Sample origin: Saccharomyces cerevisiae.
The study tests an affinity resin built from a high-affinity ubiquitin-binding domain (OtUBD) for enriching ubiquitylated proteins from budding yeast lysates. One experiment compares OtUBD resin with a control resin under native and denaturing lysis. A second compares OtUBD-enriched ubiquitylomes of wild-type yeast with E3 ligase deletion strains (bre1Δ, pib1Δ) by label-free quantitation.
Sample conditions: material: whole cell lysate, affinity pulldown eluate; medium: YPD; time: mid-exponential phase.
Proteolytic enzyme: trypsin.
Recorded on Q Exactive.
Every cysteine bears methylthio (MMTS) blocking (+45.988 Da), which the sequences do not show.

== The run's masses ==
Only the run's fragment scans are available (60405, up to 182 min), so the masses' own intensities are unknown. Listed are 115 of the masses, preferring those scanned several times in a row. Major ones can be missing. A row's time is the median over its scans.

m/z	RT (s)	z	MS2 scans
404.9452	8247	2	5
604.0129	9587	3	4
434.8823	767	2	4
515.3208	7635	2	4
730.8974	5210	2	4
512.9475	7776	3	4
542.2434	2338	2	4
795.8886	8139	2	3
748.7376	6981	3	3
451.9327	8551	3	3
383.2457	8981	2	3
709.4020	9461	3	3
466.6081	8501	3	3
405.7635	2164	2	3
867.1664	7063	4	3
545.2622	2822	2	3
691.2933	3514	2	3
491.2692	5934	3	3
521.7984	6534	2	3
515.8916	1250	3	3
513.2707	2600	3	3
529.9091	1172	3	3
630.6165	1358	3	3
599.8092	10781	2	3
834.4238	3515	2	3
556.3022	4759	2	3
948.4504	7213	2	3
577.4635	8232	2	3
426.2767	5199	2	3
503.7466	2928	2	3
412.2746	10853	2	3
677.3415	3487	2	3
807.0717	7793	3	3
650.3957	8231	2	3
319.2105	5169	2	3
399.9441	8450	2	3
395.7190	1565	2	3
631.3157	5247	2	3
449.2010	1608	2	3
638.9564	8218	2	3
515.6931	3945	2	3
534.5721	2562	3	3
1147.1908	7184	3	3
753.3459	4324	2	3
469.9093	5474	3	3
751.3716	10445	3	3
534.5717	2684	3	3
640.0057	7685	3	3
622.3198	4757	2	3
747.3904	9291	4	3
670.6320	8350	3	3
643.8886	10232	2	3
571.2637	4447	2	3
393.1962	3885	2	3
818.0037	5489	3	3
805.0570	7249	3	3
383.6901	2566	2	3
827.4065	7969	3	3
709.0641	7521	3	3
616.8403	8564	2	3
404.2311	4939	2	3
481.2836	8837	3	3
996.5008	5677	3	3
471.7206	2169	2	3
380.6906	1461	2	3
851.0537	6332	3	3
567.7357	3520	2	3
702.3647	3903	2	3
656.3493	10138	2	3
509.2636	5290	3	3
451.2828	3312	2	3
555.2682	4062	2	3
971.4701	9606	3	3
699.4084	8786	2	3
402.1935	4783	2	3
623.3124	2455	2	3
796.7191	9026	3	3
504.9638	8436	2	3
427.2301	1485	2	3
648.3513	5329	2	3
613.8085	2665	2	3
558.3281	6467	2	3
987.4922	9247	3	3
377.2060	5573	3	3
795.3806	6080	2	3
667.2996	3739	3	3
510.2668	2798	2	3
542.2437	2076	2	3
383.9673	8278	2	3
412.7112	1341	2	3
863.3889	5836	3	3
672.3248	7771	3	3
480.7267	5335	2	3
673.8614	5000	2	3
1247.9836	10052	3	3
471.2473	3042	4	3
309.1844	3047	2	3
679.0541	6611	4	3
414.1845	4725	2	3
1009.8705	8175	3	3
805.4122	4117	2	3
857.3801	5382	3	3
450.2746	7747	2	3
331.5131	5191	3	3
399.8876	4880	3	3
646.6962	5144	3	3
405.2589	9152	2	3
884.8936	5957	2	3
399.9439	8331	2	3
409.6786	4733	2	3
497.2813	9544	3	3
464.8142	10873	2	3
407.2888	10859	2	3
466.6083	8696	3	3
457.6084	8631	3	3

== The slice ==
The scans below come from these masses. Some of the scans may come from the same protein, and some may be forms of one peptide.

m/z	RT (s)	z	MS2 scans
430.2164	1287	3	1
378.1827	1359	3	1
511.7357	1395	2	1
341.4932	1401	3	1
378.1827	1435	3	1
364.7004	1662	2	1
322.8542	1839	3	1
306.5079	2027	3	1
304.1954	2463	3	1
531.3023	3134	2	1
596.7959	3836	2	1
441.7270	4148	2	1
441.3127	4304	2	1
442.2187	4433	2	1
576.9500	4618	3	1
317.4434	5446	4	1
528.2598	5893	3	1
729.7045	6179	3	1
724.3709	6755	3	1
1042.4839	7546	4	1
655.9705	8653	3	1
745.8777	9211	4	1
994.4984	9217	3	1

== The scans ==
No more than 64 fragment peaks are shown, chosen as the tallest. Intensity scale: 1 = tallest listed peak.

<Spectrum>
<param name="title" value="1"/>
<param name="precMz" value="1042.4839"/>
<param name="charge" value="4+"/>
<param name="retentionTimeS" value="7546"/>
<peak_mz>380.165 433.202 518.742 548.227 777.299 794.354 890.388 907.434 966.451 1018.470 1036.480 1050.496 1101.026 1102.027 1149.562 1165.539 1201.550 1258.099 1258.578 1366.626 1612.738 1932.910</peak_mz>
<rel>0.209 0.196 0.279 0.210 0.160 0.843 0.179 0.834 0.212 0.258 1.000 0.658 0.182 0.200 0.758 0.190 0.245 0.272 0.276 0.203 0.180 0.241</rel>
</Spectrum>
Peaks accounted for: b3 at 380.165; y3 at 433.202; b9 2+ at 518.742; y4 at 548.227; y6 at 777.299; b7 at 794.354; y7 at 890.388; b8 at 907.434; y16 2+ at 966.451; y8 at 1018.470; b9 at 1036.480; y18 2+ at 1050.496; y19 2+ at 1101.026; b10 at 1149.562; y20 2+ at 1165.539
Putative IDs:
  NHQQQSAIELSEASENAETPAPLTLENMDKLNDDEER	90%

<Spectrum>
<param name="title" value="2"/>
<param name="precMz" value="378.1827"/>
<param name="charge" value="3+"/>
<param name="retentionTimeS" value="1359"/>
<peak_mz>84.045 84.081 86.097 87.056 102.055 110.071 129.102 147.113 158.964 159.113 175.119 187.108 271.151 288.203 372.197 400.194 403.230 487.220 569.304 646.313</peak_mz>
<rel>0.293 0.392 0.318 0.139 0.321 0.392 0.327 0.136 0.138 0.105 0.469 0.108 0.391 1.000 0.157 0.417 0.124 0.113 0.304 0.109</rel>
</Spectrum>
Peaks accounted for: immonium E-H2O at 84.045; immonium L/I at 86.097; immonium N at 87.056; immonium E at 102.055; y1 at 175.119; b2 at 271.151; y2 at 288.203; a3 at 372.197; b3 at 400.194; y3 at 403.230; b4 at 487.220; y5 at 646.313
Putative IDs:
  RNESNEDIR	99%

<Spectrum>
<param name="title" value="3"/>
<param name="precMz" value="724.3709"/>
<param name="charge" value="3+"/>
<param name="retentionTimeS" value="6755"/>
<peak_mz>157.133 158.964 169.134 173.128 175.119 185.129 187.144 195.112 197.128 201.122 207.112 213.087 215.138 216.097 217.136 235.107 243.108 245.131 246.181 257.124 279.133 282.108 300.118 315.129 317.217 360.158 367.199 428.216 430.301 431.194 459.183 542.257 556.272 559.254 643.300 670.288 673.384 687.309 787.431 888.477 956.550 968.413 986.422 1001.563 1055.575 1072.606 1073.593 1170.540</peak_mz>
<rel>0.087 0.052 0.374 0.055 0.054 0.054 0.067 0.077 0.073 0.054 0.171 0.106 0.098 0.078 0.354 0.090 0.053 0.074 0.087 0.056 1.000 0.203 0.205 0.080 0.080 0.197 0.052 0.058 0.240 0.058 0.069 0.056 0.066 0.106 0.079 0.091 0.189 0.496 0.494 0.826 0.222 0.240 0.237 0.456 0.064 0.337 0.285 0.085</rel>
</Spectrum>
Peaks accounted for: IA-CO internal at 157.133; SI-CO internal at 173.128; IA internal at 185.129; IT-CO internal at 187.144; IT-H2O internal at 197.128; SI internal at 201.122; PD internal at 213.087; IT internal at 215.138; TN internal at 216.097; a2 at 217.136; NQ internal at 243.108; b2 at 245.131; y2 at 246.181; QQ internal at 257.124; PDS-H2O internal at 282.108; PDS internal at 300.118; DAQ internal at 315.129; y3 at 317.217; b3 at 360.158; QDLA internal at 428.216; y4 at 430.301; b4 at 431.194; TNQD internal at 459.183; b5 at 559.254; b6-NH3 at 670.288; y6 at 673.384; b6 at 687.309; y7 at 787.431; y8 at 888.477; b9-H2O at 968.413; b9 at 986.422; y9 at 1001.563; y10-NH3 at 1055.575; y10 at 1072.606; b11 at 1170.540
Putative IDs:
  LMDAQQPDSIAITNQDLAVK	99%

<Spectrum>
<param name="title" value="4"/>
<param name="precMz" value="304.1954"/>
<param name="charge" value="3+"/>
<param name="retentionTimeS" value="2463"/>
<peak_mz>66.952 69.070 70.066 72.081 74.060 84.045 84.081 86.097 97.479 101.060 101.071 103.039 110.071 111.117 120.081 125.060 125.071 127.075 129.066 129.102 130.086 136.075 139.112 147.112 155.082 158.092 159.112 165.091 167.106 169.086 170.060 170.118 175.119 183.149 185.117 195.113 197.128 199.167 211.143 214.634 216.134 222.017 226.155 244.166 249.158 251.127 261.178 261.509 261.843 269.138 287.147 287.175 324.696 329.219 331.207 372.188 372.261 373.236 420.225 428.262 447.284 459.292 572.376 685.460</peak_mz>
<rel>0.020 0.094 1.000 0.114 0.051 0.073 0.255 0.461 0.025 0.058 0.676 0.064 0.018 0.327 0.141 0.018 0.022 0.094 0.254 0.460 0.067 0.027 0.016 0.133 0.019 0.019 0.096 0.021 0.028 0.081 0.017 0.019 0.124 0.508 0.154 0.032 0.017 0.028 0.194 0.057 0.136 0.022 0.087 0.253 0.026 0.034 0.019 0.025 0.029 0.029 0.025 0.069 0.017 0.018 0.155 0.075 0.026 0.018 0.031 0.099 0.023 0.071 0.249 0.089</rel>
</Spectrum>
Peaks accounted for: immonium P at 70.066; y1 2+ at 74.060; immonium K-NH3 at 84.081; immonium L/I at 86.097; a2 at 101.071; b2 at 129.066; y1-H2O at 129.102; y1-NH3 at 130.086; y1 at 147.112; PI-CO internal at 183.149; PI internal at 211.143; SK internal at 216.134; y2-H2O at 226.155; y2 at 244.166; y7 3+ at 261.509; ISK internal at 329.219; y3 at 372.261; y4 at 459.292; y5 at 572.376; y6 at 685.460
Putative IDs:
  GAPIISKPK	99%

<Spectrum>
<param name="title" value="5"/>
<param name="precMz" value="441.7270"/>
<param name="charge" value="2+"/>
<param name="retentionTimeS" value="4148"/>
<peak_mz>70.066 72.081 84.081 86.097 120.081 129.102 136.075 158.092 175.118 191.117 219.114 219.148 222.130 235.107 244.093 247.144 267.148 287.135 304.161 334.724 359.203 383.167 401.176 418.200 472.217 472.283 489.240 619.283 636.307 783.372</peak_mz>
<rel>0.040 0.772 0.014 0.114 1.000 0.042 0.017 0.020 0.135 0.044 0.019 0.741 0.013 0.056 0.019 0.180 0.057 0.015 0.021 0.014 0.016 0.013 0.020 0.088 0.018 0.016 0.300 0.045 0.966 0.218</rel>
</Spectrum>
Peaks accounted for: immonium V at 72.081; immonium F at 120.081; y1-NH3 at 158.092; y1 at 175.118; a2 at 219.148; NE internal at 244.093; b2 at 247.144; y2-NH3 at 287.135; y2 at 304.161; y3-NH3 at 401.176; y3 at 418.200; y4-NH3 at 472.217; y4 at 489.240; y5-NH3 at 619.283; y5 at 636.307; y6 at 783.372
Putative IDs:
  VFFANER	99%

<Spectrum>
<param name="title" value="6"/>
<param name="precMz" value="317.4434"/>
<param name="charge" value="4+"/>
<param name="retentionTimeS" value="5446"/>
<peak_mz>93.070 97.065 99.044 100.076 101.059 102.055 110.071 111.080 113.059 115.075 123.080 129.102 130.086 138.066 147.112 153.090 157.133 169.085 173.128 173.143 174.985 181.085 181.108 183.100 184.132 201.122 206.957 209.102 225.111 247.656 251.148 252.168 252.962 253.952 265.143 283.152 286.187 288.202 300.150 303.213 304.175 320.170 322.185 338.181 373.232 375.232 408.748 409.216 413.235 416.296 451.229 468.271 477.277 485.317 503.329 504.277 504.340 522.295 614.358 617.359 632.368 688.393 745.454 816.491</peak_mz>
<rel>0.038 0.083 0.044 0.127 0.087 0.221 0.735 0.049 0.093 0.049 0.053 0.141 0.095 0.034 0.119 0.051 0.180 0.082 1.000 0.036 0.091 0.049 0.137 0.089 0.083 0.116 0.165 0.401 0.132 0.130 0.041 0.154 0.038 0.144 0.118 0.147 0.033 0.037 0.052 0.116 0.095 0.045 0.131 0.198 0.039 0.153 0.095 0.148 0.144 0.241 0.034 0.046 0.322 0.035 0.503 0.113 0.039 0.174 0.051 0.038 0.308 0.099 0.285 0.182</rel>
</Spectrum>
Peaks accounted for: immonium E at 102.055; immonium H at 110.071; y1-H2O at 129.102; y1-NH3 at 130.086; y1 at 147.112; a2 at 173.128; HA-CO internal at 181.108; b2 at 201.122; HA internal at 209.102; LH internal at 251.148; y4 2+ at 252.168; y2-NH3 at 286.187; y2 at 303.213; SLH-H2O internal at 320.170; LHA internal at 322.185; SLH internal at 338.181; y6 2+ at 373.232; y7 2+ at 408.748; SLHA internal at 409.216; y3 at 416.296; HALE internal at 451.229; y8-H2O 2+ at 468.271; y8 2+ at 477.277; y4-H2O at 485.317; y4 at 503.329; b5 at 522.295; y5-H2O at 614.358; y5 at 632.368; y6 at 745.454; y7 at 816.491
Putative IDs:
  LSLHALESLRK	99%

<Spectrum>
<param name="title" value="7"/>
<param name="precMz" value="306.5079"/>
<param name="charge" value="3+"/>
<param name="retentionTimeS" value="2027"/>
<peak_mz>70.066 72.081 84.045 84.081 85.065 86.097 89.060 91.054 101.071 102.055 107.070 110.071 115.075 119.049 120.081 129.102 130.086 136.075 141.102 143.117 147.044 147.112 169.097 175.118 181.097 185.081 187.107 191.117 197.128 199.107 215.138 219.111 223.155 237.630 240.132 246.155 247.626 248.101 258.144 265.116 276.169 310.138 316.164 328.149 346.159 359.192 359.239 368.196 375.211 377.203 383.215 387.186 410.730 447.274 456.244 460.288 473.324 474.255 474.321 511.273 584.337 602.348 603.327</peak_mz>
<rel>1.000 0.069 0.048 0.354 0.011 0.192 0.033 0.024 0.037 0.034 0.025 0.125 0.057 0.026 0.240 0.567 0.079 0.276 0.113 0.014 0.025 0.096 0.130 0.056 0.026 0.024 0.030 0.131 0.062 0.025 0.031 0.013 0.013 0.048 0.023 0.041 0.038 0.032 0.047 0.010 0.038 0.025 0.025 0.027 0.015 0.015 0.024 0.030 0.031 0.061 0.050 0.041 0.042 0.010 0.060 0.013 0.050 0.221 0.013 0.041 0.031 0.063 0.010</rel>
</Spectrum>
Peaks accounted for: immonium P at 70.066; immonium E-H2O at 84.045; immonium K-NH3 at 84.081; immonium E at 102.055; immonium F at 120.081; y1-H2O at 129.102; y1-NH3 at 130.086; a2 at 141.102; y1 at 147.112; b2 at 169.097; PT-H2O internal at 181.097; AF-CO internal at 191.117; PT internal at 199.107; AF internal at 219.111; y4 2+ at 237.630; y2-H2O at 258.144; FK internal at 276.169; PTE-H2O internal at 310.138; b3 at 316.164; PTE internal at 328.149; y3-H2O at 359.192; y6 2+ at 375.211; y3 at 377.203; y7 2+ at 410.730; y4-H2O at 456.244; y4 at 474.255; y5-H2O at 584.337; y5 at 602.348
Putative IDs:
  PAFKPTEK	99%

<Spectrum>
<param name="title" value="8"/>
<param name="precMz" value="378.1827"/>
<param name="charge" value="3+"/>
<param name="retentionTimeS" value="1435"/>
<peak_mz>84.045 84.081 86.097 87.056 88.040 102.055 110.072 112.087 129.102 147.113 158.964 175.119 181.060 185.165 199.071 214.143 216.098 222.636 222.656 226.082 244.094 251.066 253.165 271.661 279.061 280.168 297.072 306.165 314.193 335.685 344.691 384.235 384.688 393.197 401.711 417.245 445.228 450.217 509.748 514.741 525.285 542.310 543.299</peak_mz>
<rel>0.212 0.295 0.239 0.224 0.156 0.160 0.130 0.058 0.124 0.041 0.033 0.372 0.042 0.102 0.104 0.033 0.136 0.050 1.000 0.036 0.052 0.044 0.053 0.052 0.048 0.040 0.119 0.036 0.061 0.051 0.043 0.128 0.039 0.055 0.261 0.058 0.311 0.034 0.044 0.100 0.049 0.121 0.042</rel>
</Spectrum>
Peaks accounted for: immonium E-H2O at 84.045; immonium L/I at 86.097; a1 at 87.056; immonium D at 88.040; immonium E at 102.055; immonium R-NH3 at 112.087; y1 at 175.119; y3-NH3 2+ at 214.143; a2 at 216.098; y3 2+ at 222.656; b2-H2O at 226.082; b2 at 244.094; y4 2+ at 280.168; y2-NH3 at 314.193; y5-H2O 2+ at 335.685; y5 2+ at 344.691; y6-NH3 2+ at 393.197; y6 2+ at 401.711; y7 2+ at 445.228; y8 2+ at 509.748; y4-NH3 at 542.310
Putative IDs:
  NESNEDIRR	99%

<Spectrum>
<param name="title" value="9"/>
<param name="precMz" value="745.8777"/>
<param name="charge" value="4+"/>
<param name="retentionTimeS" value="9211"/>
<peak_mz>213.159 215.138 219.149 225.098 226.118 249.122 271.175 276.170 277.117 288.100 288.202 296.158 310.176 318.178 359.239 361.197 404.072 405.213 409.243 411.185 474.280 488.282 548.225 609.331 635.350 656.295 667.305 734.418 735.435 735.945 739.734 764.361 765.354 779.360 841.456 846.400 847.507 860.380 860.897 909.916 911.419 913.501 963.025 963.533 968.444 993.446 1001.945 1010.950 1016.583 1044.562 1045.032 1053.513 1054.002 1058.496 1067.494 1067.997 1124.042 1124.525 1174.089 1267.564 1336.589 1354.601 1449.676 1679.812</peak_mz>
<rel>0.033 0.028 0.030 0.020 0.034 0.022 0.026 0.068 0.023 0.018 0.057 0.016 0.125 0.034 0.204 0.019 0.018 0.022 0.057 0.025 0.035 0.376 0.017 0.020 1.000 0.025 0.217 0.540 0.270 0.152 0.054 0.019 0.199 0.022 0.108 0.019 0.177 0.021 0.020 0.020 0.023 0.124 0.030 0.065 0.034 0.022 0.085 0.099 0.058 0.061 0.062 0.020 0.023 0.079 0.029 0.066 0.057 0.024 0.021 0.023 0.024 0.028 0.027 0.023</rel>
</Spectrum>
Peaks accounted for: LV internal at 213.159; PQ internal at 226.118; EF-CO internal at 249.122; y2-NH3 at 271.175; b2 at 276.170; EF internal at 277.117; y2 at 288.202; y5 2+ at 318.178; y3 at 359.239; b3 at 405.213; y4 at 488.282; y5 at 635.350; PQTTNN internal at 656.295; b5 at 667.305; y6 at 734.418; b6 at 764.361; y7 at 847.507; b14 2+ at 860.380; b15 2+ at 909.916; b17-H2O 2+ at 1001.945; b17 2+ at 1010.950; y18 2+ at 1045.032; b18-H2O 2+ at 1058.496; b18 2+ at 1067.494; b18 2+ isotope at 1067.997; b19 2+ at 1124.042
Putative IDs:
  FKEFDPQTTNNPHYVDSILVFEALR	99%

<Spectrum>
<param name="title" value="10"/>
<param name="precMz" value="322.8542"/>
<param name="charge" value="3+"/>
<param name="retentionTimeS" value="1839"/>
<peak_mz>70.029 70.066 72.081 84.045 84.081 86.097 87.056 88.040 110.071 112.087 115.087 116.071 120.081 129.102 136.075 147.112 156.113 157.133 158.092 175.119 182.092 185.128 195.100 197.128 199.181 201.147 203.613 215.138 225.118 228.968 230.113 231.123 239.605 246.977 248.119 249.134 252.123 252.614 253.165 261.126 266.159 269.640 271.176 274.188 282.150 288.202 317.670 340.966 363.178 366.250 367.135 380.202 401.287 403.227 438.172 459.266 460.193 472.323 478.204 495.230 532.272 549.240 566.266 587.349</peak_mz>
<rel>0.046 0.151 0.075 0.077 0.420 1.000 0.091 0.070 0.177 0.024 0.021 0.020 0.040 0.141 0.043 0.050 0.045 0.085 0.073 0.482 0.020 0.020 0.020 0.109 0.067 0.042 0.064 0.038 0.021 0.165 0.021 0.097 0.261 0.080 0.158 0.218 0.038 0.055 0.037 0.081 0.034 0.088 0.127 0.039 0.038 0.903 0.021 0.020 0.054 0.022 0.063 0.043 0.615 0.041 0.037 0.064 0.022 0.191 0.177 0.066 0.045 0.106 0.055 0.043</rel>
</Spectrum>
Peaks accounted for: immonium K-NH3 at 84.081; immonium L/I at 86.097; immonium N at 87.056; immonium D at 88.040; immonium H at 110.071; immonium R-NH3 at 112.087; AL-CO internal at 157.133; y1-NH3 at 158.092; y1 at 175.119; b3-NH3 2+ at 182.092; AL internal at 185.128; y3 2+ at 201.147; b4-NH3 2+ at 239.605; b4 2+ at 248.119; b2-NH3 at 249.134; b2 at 266.159; y2-NH3 at 271.176; y2 at 288.202; b3-NH3 at 363.178; HND internal at 367.135; b3 at 380.202; y3 at 401.287; HNDA internal at 438.172; y4 at 472.323; b4-NH3 at 478.204; b4 at 495.230; b5-NH3 at 549.240; b5 at 566.266; y5 at 587.349
Putative IDs:
  KHNDALLR	99%

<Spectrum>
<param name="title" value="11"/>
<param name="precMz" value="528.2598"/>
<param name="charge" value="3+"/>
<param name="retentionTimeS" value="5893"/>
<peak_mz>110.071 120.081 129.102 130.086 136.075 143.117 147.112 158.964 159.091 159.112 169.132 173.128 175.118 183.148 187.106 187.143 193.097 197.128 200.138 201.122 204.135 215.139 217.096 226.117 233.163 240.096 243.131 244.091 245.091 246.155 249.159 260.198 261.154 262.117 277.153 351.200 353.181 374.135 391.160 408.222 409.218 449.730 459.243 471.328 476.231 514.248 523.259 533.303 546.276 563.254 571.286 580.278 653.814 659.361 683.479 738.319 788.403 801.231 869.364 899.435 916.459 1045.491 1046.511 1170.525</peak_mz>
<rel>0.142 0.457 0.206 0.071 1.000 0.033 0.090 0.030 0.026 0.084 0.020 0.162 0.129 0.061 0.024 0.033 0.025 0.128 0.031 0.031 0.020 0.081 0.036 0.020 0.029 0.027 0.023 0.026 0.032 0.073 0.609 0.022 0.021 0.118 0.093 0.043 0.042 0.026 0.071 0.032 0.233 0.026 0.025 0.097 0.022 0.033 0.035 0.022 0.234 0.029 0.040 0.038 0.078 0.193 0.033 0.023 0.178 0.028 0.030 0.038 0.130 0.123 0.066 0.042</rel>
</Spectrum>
Peaks accounted for: immonium H at 110.071; immonium F at 120.081; immonium Y at 136.075; y1 at 175.118; EL-CO internal at 215.139; EL internal at 243.131; NE internal at 244.091; y2 at 246.155; a2 at 249.159; FN internal at 262.117; b2 at 277.153; FNE internal at 391.160; y3 at 409.218; y7-H2O 2+ at 449.730; y8-H2O 2+ at 514.248; y8 2+ at 523.259; y4 at 546.276; y9 2+ at 580.278; y10 2+ at 653.814; y5 at 659.361; y6 at 788.403; y7-NH3 at 899.435; y7 at 916.459; y8 at 1045.491
Putative IDs:
  YIFNEQELHYAR	99%

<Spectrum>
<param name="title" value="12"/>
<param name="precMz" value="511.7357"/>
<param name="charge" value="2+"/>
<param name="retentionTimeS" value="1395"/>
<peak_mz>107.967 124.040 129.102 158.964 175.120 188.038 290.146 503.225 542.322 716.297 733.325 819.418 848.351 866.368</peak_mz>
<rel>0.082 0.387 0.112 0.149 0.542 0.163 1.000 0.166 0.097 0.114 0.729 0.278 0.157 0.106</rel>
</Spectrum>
Peaks accounted for: y1 at 175.120; y2 at 290.146; p-NH3 2+ at 503.225; b7-NH3 at 716.297; b7 at 733.325; b8 at 848.351; y8 at 866.368
Putative IDs:
  RGSGPYDDR	90%

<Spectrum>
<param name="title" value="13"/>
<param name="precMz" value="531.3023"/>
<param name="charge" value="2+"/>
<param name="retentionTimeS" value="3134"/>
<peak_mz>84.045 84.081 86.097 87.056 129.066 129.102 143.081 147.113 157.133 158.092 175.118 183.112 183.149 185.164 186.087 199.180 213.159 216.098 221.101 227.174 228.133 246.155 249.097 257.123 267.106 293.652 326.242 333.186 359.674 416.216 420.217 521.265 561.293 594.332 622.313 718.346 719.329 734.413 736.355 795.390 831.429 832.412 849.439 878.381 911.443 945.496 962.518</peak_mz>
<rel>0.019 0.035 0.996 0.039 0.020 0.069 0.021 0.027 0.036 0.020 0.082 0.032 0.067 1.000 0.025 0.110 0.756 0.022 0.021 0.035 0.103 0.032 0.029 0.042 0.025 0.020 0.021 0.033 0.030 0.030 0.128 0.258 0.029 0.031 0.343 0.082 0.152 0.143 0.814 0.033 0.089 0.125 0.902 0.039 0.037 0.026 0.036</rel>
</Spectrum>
Peaks accounted for: immonium L/I at 86.097; immonium N at 87.056; y1-NH3 at 158.092; y1 at 175.118; a2 at 185.164; LL-CO internal at 199.180; b2 at 213.159; NT internal at 216.098; LL internal at 227.174; LN internal at 228.133; y2 at 246.155; b3 at 326.242; y3 at 333.186; y7-H2O 2+ at 359.674; y8-H2O 2+ at 416.216; y4 at 420.217; y5 at 521.265; y6 at 622.313; y7-H2O at 718.346; y7-NH3 at 719.329; y7 at 736.355; y8-H2O at 831.429; y8-NH3 at 832.412; y8 at 849.439; y9-NH3 at 945.496; y9 at 962.518
Putative IDs:
  VLLNTTSSAR	99%

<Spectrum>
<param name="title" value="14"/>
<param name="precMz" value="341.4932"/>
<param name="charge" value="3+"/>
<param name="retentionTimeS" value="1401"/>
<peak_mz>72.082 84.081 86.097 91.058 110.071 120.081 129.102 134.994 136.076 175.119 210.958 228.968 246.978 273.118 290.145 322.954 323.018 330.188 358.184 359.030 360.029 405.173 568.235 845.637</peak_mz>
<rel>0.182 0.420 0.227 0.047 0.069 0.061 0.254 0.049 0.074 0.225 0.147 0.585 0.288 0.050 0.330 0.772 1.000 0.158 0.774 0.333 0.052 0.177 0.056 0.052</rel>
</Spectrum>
Peaks accounted for: immonium Y at 136.076; y1 at 175.119; y2-NH3 at 273.118; y2 at 290.145; a4 at 330.188; b4 at 358.184; y3 at 405.173; y4 at 568.235
Putative IDs:
  RGSGPYDDR	99%

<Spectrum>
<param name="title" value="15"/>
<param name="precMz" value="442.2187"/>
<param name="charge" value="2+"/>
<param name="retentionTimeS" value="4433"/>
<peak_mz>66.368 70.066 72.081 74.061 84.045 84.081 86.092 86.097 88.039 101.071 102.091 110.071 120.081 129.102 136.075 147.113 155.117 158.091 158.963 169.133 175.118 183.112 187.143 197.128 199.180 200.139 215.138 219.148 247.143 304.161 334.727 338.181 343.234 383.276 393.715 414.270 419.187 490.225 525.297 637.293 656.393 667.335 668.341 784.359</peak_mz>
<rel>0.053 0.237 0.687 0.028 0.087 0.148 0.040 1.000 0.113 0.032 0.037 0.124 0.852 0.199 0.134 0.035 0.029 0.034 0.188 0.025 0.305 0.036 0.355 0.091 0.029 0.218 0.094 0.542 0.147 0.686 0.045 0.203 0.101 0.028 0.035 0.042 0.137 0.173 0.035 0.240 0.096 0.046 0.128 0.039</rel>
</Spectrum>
Compared with scan 5, this peptide measures about 0.98 Da heavier. Recurring here: that scan's b2, y1 and y2. Shifted by that mass: scan 5's y3 to 419.187, y4 to 490.225, y5 to 637.293, y6 to 784.359.
Peaks accounted for: immonium V at 72.081; immonium E-H2O at 84.045; immonium F at 120.081; y1-NH3 at 158.091; y1 at 175.118; a2 at 219.148; b2 at 247.143; y2 at 304.161; y3 at 419.187; y4 at 490.225; y5 at 637.293; y6 at 784.359
Putative IDs:
  VFFAN[Deamidated]ER	99%

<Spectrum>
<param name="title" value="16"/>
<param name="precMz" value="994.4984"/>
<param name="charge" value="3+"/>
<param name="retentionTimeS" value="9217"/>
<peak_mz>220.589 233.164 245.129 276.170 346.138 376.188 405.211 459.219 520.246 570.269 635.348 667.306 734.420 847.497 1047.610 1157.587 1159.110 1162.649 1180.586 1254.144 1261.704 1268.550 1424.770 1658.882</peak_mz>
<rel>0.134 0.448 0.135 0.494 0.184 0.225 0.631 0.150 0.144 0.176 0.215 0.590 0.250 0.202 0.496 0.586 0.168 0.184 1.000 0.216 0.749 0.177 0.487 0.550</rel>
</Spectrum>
Peaks accounted for: b2 at 276.170; VFE internal at 376.188; b3 at 405.211; y5 at 635.348; b5 at 667.306; y6 at 734.420; y7 at 847.497; y9 at 1047.610; y20 2+ at 1157.587; y10 at 1162.649; y11 at 1261.704; y12 at 1424.770; y14 at 1658.882
Putative IDs:
  FKEFDPQTTNNPHYVDSILVFEALR isolated at M+1	90%

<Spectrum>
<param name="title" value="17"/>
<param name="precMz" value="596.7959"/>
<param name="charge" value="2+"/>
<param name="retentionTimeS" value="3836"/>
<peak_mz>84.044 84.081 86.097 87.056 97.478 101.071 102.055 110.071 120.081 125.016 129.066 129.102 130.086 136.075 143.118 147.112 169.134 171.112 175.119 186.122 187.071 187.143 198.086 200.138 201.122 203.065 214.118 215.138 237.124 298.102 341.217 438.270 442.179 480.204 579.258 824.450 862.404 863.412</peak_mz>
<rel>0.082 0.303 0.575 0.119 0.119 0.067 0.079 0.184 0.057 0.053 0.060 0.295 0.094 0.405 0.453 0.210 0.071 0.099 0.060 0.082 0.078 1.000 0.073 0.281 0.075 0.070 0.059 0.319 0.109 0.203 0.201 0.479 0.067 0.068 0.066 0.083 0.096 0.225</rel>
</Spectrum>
Peaks accounted for: a1 at 84.044; immonium K-NH3 at 84.081; immonium L/I at 86.097; immonium Q at 101.071; y1-H2O at 129.102; y1-NH3 at 130.086; y1 at 147.112; b3 at 298.102; y3 at 341.217; y4 at 438.270; y8 at 824.450
Putative IDs:
  [Gln->pyro-Glu]-QDAADGITPPPK	90%

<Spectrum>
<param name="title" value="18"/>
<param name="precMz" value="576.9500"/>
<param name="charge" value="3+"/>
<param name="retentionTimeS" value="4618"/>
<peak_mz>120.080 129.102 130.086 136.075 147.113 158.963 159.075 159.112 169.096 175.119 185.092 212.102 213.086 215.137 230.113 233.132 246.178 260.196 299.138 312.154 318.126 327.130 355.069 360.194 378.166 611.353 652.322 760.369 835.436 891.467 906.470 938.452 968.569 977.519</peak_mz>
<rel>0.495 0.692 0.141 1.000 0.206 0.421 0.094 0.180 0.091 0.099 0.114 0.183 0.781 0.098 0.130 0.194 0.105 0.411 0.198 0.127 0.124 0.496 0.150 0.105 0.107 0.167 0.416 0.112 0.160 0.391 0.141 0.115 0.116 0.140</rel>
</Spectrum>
Peaks accounted for: y1-H2O at 129.102; y1-NH3 at 130.086; immonium Y at 136.075; y1 at 147.113; b3 at 212.102; AAS internal at 230.113; y2 at 246.178; PDV internal at 312.154; b4 at 327.130; DVY internal at 378.166; y5 at 611.353; y11 2+ at 652.322; y7 at 835.436; y8 at 906.470; y9 at 977.519
Putative IDs:
  GGPDVYYAASHVEHVK	99%

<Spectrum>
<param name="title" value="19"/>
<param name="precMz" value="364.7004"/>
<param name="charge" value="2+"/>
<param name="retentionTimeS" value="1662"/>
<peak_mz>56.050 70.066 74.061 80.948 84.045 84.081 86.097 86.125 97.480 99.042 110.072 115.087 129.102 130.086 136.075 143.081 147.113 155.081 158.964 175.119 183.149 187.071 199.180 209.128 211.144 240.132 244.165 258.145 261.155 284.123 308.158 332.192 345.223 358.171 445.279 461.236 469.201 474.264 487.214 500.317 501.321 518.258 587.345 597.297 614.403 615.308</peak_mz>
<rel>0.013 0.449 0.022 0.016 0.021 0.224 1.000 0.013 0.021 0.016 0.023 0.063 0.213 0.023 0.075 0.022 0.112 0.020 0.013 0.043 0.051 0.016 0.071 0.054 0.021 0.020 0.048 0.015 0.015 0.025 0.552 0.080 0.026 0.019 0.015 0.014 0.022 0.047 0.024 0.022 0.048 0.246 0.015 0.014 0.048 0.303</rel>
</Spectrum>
Peaks accounted for: immonium P at 70.066; immonium E-H2O at 84.045; immonium K-NH3 at 84.081; immonium L/I at 86.097; y1-H2O at 129.102; y1-NH3 at 130.086; y1 at 147.113; PG internal at 155.081; a2 at 183.149; GE internal at 187.071; b2 at 211.144; y2-NH3 at 258.145; PGE internal at 284.123; y6 2+ at 308.158; y3 at 332.192; y4 at 461.236; PGEGQ internal at 469.201; y5 at 518.258; y6-H2O at 597.297; y6 at 615.308
Putative IDs:
  LPGEGQK	99%

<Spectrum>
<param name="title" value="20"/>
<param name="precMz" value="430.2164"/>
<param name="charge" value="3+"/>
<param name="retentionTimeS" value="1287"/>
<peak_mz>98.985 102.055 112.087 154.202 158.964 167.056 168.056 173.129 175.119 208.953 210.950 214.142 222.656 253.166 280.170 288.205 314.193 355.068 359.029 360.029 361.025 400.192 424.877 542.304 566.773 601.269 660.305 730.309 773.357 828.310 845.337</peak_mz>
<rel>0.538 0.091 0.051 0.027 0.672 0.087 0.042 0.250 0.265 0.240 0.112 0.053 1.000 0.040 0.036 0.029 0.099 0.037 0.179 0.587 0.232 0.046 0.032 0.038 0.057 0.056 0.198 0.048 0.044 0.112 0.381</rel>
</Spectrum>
Compared with scan 8, the neutral mass is about 156.10 Da heavier. Shared peaks include scan 8's y1, y3 2+ and y4 2+. Moved by the same mass: that scan's b2 to 400.192 (b3 here).
Peaks accounted for: immonium E at 102.055; immonium R-NH3 at 112.087; y1 at 175.119; y3-NH3 2+ at 214.142; y3 2+ at 222.656; y4 2+ at 280.170; y2-NH3 at 314.193; b3 at 400.192; y4-NH3 at 542.304; y9 2+ at 566.773; b5 at 601.269; b6 at 730.309; b7-NH3 at 828.310; b7 at 845.337
Putative IDs:
  RNESNEDIRR	99%

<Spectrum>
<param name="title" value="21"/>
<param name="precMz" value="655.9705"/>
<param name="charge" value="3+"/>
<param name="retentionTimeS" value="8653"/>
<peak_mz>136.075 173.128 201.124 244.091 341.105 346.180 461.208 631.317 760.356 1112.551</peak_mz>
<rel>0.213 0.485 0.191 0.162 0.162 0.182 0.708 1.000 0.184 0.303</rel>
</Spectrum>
Peaks accounted for: SL-CO internal at 173.128; SL internal at 201.124; EN internal at 244.091; y3 at 346.180; y4 at 461.208; y6 at 631.317; y7 at 760.356
Putative IDs:
  MSLQEFLENNEGIDNGR	90%

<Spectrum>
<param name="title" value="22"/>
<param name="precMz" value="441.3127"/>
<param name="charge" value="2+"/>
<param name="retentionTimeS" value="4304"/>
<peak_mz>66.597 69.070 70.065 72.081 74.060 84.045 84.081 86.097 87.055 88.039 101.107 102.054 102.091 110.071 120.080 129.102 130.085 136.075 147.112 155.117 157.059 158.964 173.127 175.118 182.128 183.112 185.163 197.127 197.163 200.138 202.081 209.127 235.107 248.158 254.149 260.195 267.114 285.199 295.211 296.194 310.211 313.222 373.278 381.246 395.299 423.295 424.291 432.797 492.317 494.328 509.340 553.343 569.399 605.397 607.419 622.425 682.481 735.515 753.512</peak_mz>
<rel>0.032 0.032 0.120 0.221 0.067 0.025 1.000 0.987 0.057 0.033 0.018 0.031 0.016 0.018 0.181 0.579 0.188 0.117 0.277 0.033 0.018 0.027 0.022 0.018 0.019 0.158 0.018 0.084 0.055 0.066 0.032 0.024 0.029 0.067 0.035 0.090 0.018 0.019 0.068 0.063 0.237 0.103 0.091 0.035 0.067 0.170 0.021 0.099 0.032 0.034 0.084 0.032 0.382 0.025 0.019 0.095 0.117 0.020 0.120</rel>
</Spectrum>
Peaks accounted for: immonium P at 70.065; immonium V at 72.081; immonium K-NH3 at 84.081; immonium L/I at 86.097; a1 at 101.107; y1-H2O at 129.102; y1-NH3 at 130.085; y1 at 147.112; b2-H2O at 182.128; b2-NH3 at 183.112; b4-NH3 2+ at 197.127; b2 at 200.138; y2 at 260.195; y5 2+ at 285.199; b3-H2O at 295.211; b3-NH3 at 296.194; IPV internal at 310.211; b3 at 313.222; y3 at 373.278; AIPV internal at 381.246; IPVL internal at 423.295; p-NH3 2+ at 432.797; b5-NH3 at 492.317; b5 at 509.340; y5 at 569.399; b6-NH3 at 605.397; b6 at 622.425; y6 at 682.481; b7 at 735.515; y7 at 753.512
Putative IDs:
  KAIPVLIK	99%

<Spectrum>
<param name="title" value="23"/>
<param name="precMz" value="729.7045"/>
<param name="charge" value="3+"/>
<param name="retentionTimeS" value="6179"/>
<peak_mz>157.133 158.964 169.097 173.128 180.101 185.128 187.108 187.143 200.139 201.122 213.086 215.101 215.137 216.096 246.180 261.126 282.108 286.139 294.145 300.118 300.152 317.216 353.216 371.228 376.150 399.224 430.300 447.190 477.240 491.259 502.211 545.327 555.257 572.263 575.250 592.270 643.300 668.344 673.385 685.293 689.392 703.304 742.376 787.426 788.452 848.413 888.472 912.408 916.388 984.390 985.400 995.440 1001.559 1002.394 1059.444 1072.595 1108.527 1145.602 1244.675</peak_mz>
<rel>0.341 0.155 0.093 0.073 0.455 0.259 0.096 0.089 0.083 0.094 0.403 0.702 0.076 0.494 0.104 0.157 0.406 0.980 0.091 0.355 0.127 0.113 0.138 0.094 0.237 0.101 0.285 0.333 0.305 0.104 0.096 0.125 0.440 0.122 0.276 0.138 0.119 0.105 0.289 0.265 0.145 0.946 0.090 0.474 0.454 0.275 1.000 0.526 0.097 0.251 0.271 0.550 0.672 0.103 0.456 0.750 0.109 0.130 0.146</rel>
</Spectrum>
Relative to scan 3, the neutral mass is about 16.00 Da heavier. Shared peaks include scan 3's y2, y3, y4, y6, y7, y8, y9 and y10. Moved by the same mass: scan 3's b2 to 261.126, b3 to 376.150, b4 to 447.190, b5 to 575.250, b6 to 703.304.
Peaks accounted for: y2 at 246.180; b2 at 261.126; PDS-H2O internal at 282.108; PDS internal at 300.118; DLA internal at 300.152; y3 at 317.216; b3 at 376.150; DLAV internal at 399.224; y4 at 430.300; b4 at 447.190; y5 at 545.327; b5 at 575.250; y6 at 673.385; b6-H2O at 685.293; b6 at 703.304; y7 at 787.426; y8 at 888.472; y9 at 1001.559; y10 at 1072.595
Putative IDs:
  LM[Oxidation]DAQQPDSIAITNQDLAVK	99%

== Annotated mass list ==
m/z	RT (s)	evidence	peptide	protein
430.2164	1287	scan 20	RNESNEDIRR	SEC7
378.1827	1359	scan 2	RNESNEDIR	SEC7
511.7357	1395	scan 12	RGSGPYDDR	VTC1
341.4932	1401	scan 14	RGSGPYDDR	VTC1
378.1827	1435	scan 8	NESNEDIRR	SEC7
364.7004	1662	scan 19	LPGEGQK	SEC7
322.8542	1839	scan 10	KHNDALLR	SEC7
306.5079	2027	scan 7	PAFKPTEK	RPL5
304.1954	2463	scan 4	GAPIISKPK	PRS5
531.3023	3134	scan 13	VLLNTTSSAR	SEC7
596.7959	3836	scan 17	[Gln->pyro-Glu]-QDAADGITPPPK	SEC7
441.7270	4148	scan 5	VFFANER	VTC1
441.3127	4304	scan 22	KAIPVLIK	SEC7
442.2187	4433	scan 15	VFFAN[Deamidated]ER	VTC1
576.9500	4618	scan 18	GGPDVYYAASHVEHVK	SEC7
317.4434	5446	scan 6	LSLHALESLRK	SEC7
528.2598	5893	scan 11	YIFNEQELHYAR	FEN2
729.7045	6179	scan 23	LM[Oxidation]DAQQPDSIAITNQDLAVK	SEC7
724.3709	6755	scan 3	LMDAQQPDSIAITNQDLAVK	SEC7
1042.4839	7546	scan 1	NHQQQSAIELSEASENAETPAPLTLENMDKLNDDEER	SEC7
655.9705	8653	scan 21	MSLQEFLENNEGIDNGR	SEC7
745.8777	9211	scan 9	FKEFDPQTTNNPHYVDSILVFEALR	SEC7
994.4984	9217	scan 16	FKEFDPQTTNNPHYVDSILVFEALR isolated at M+1	SEC7

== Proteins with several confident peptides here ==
- Scans 1, 2, 3, 6, 8, 9, 10, 13, 16, 17, 18, 19, 20, 21, 22 and 23: 14 peptides of ADP-ribosylation factor guanine nucleotide-exchange factor SEC7 (SEC7, P11075). These scans cover residues 257-281, 327-338, 442-498, 765-774, 844-851, 920-926, 975-991, 1071-1086, 1488-1498, 1519-1526 and 1801-1810 of its 2009 residues.
- Scans 5, 12, 14 and 15: 2 peptides of Vacuolar transporter chaperone complex subunit 1 (VTC1, P40046). These scans cover residues 25-31 and 90-98 of its 129 residues.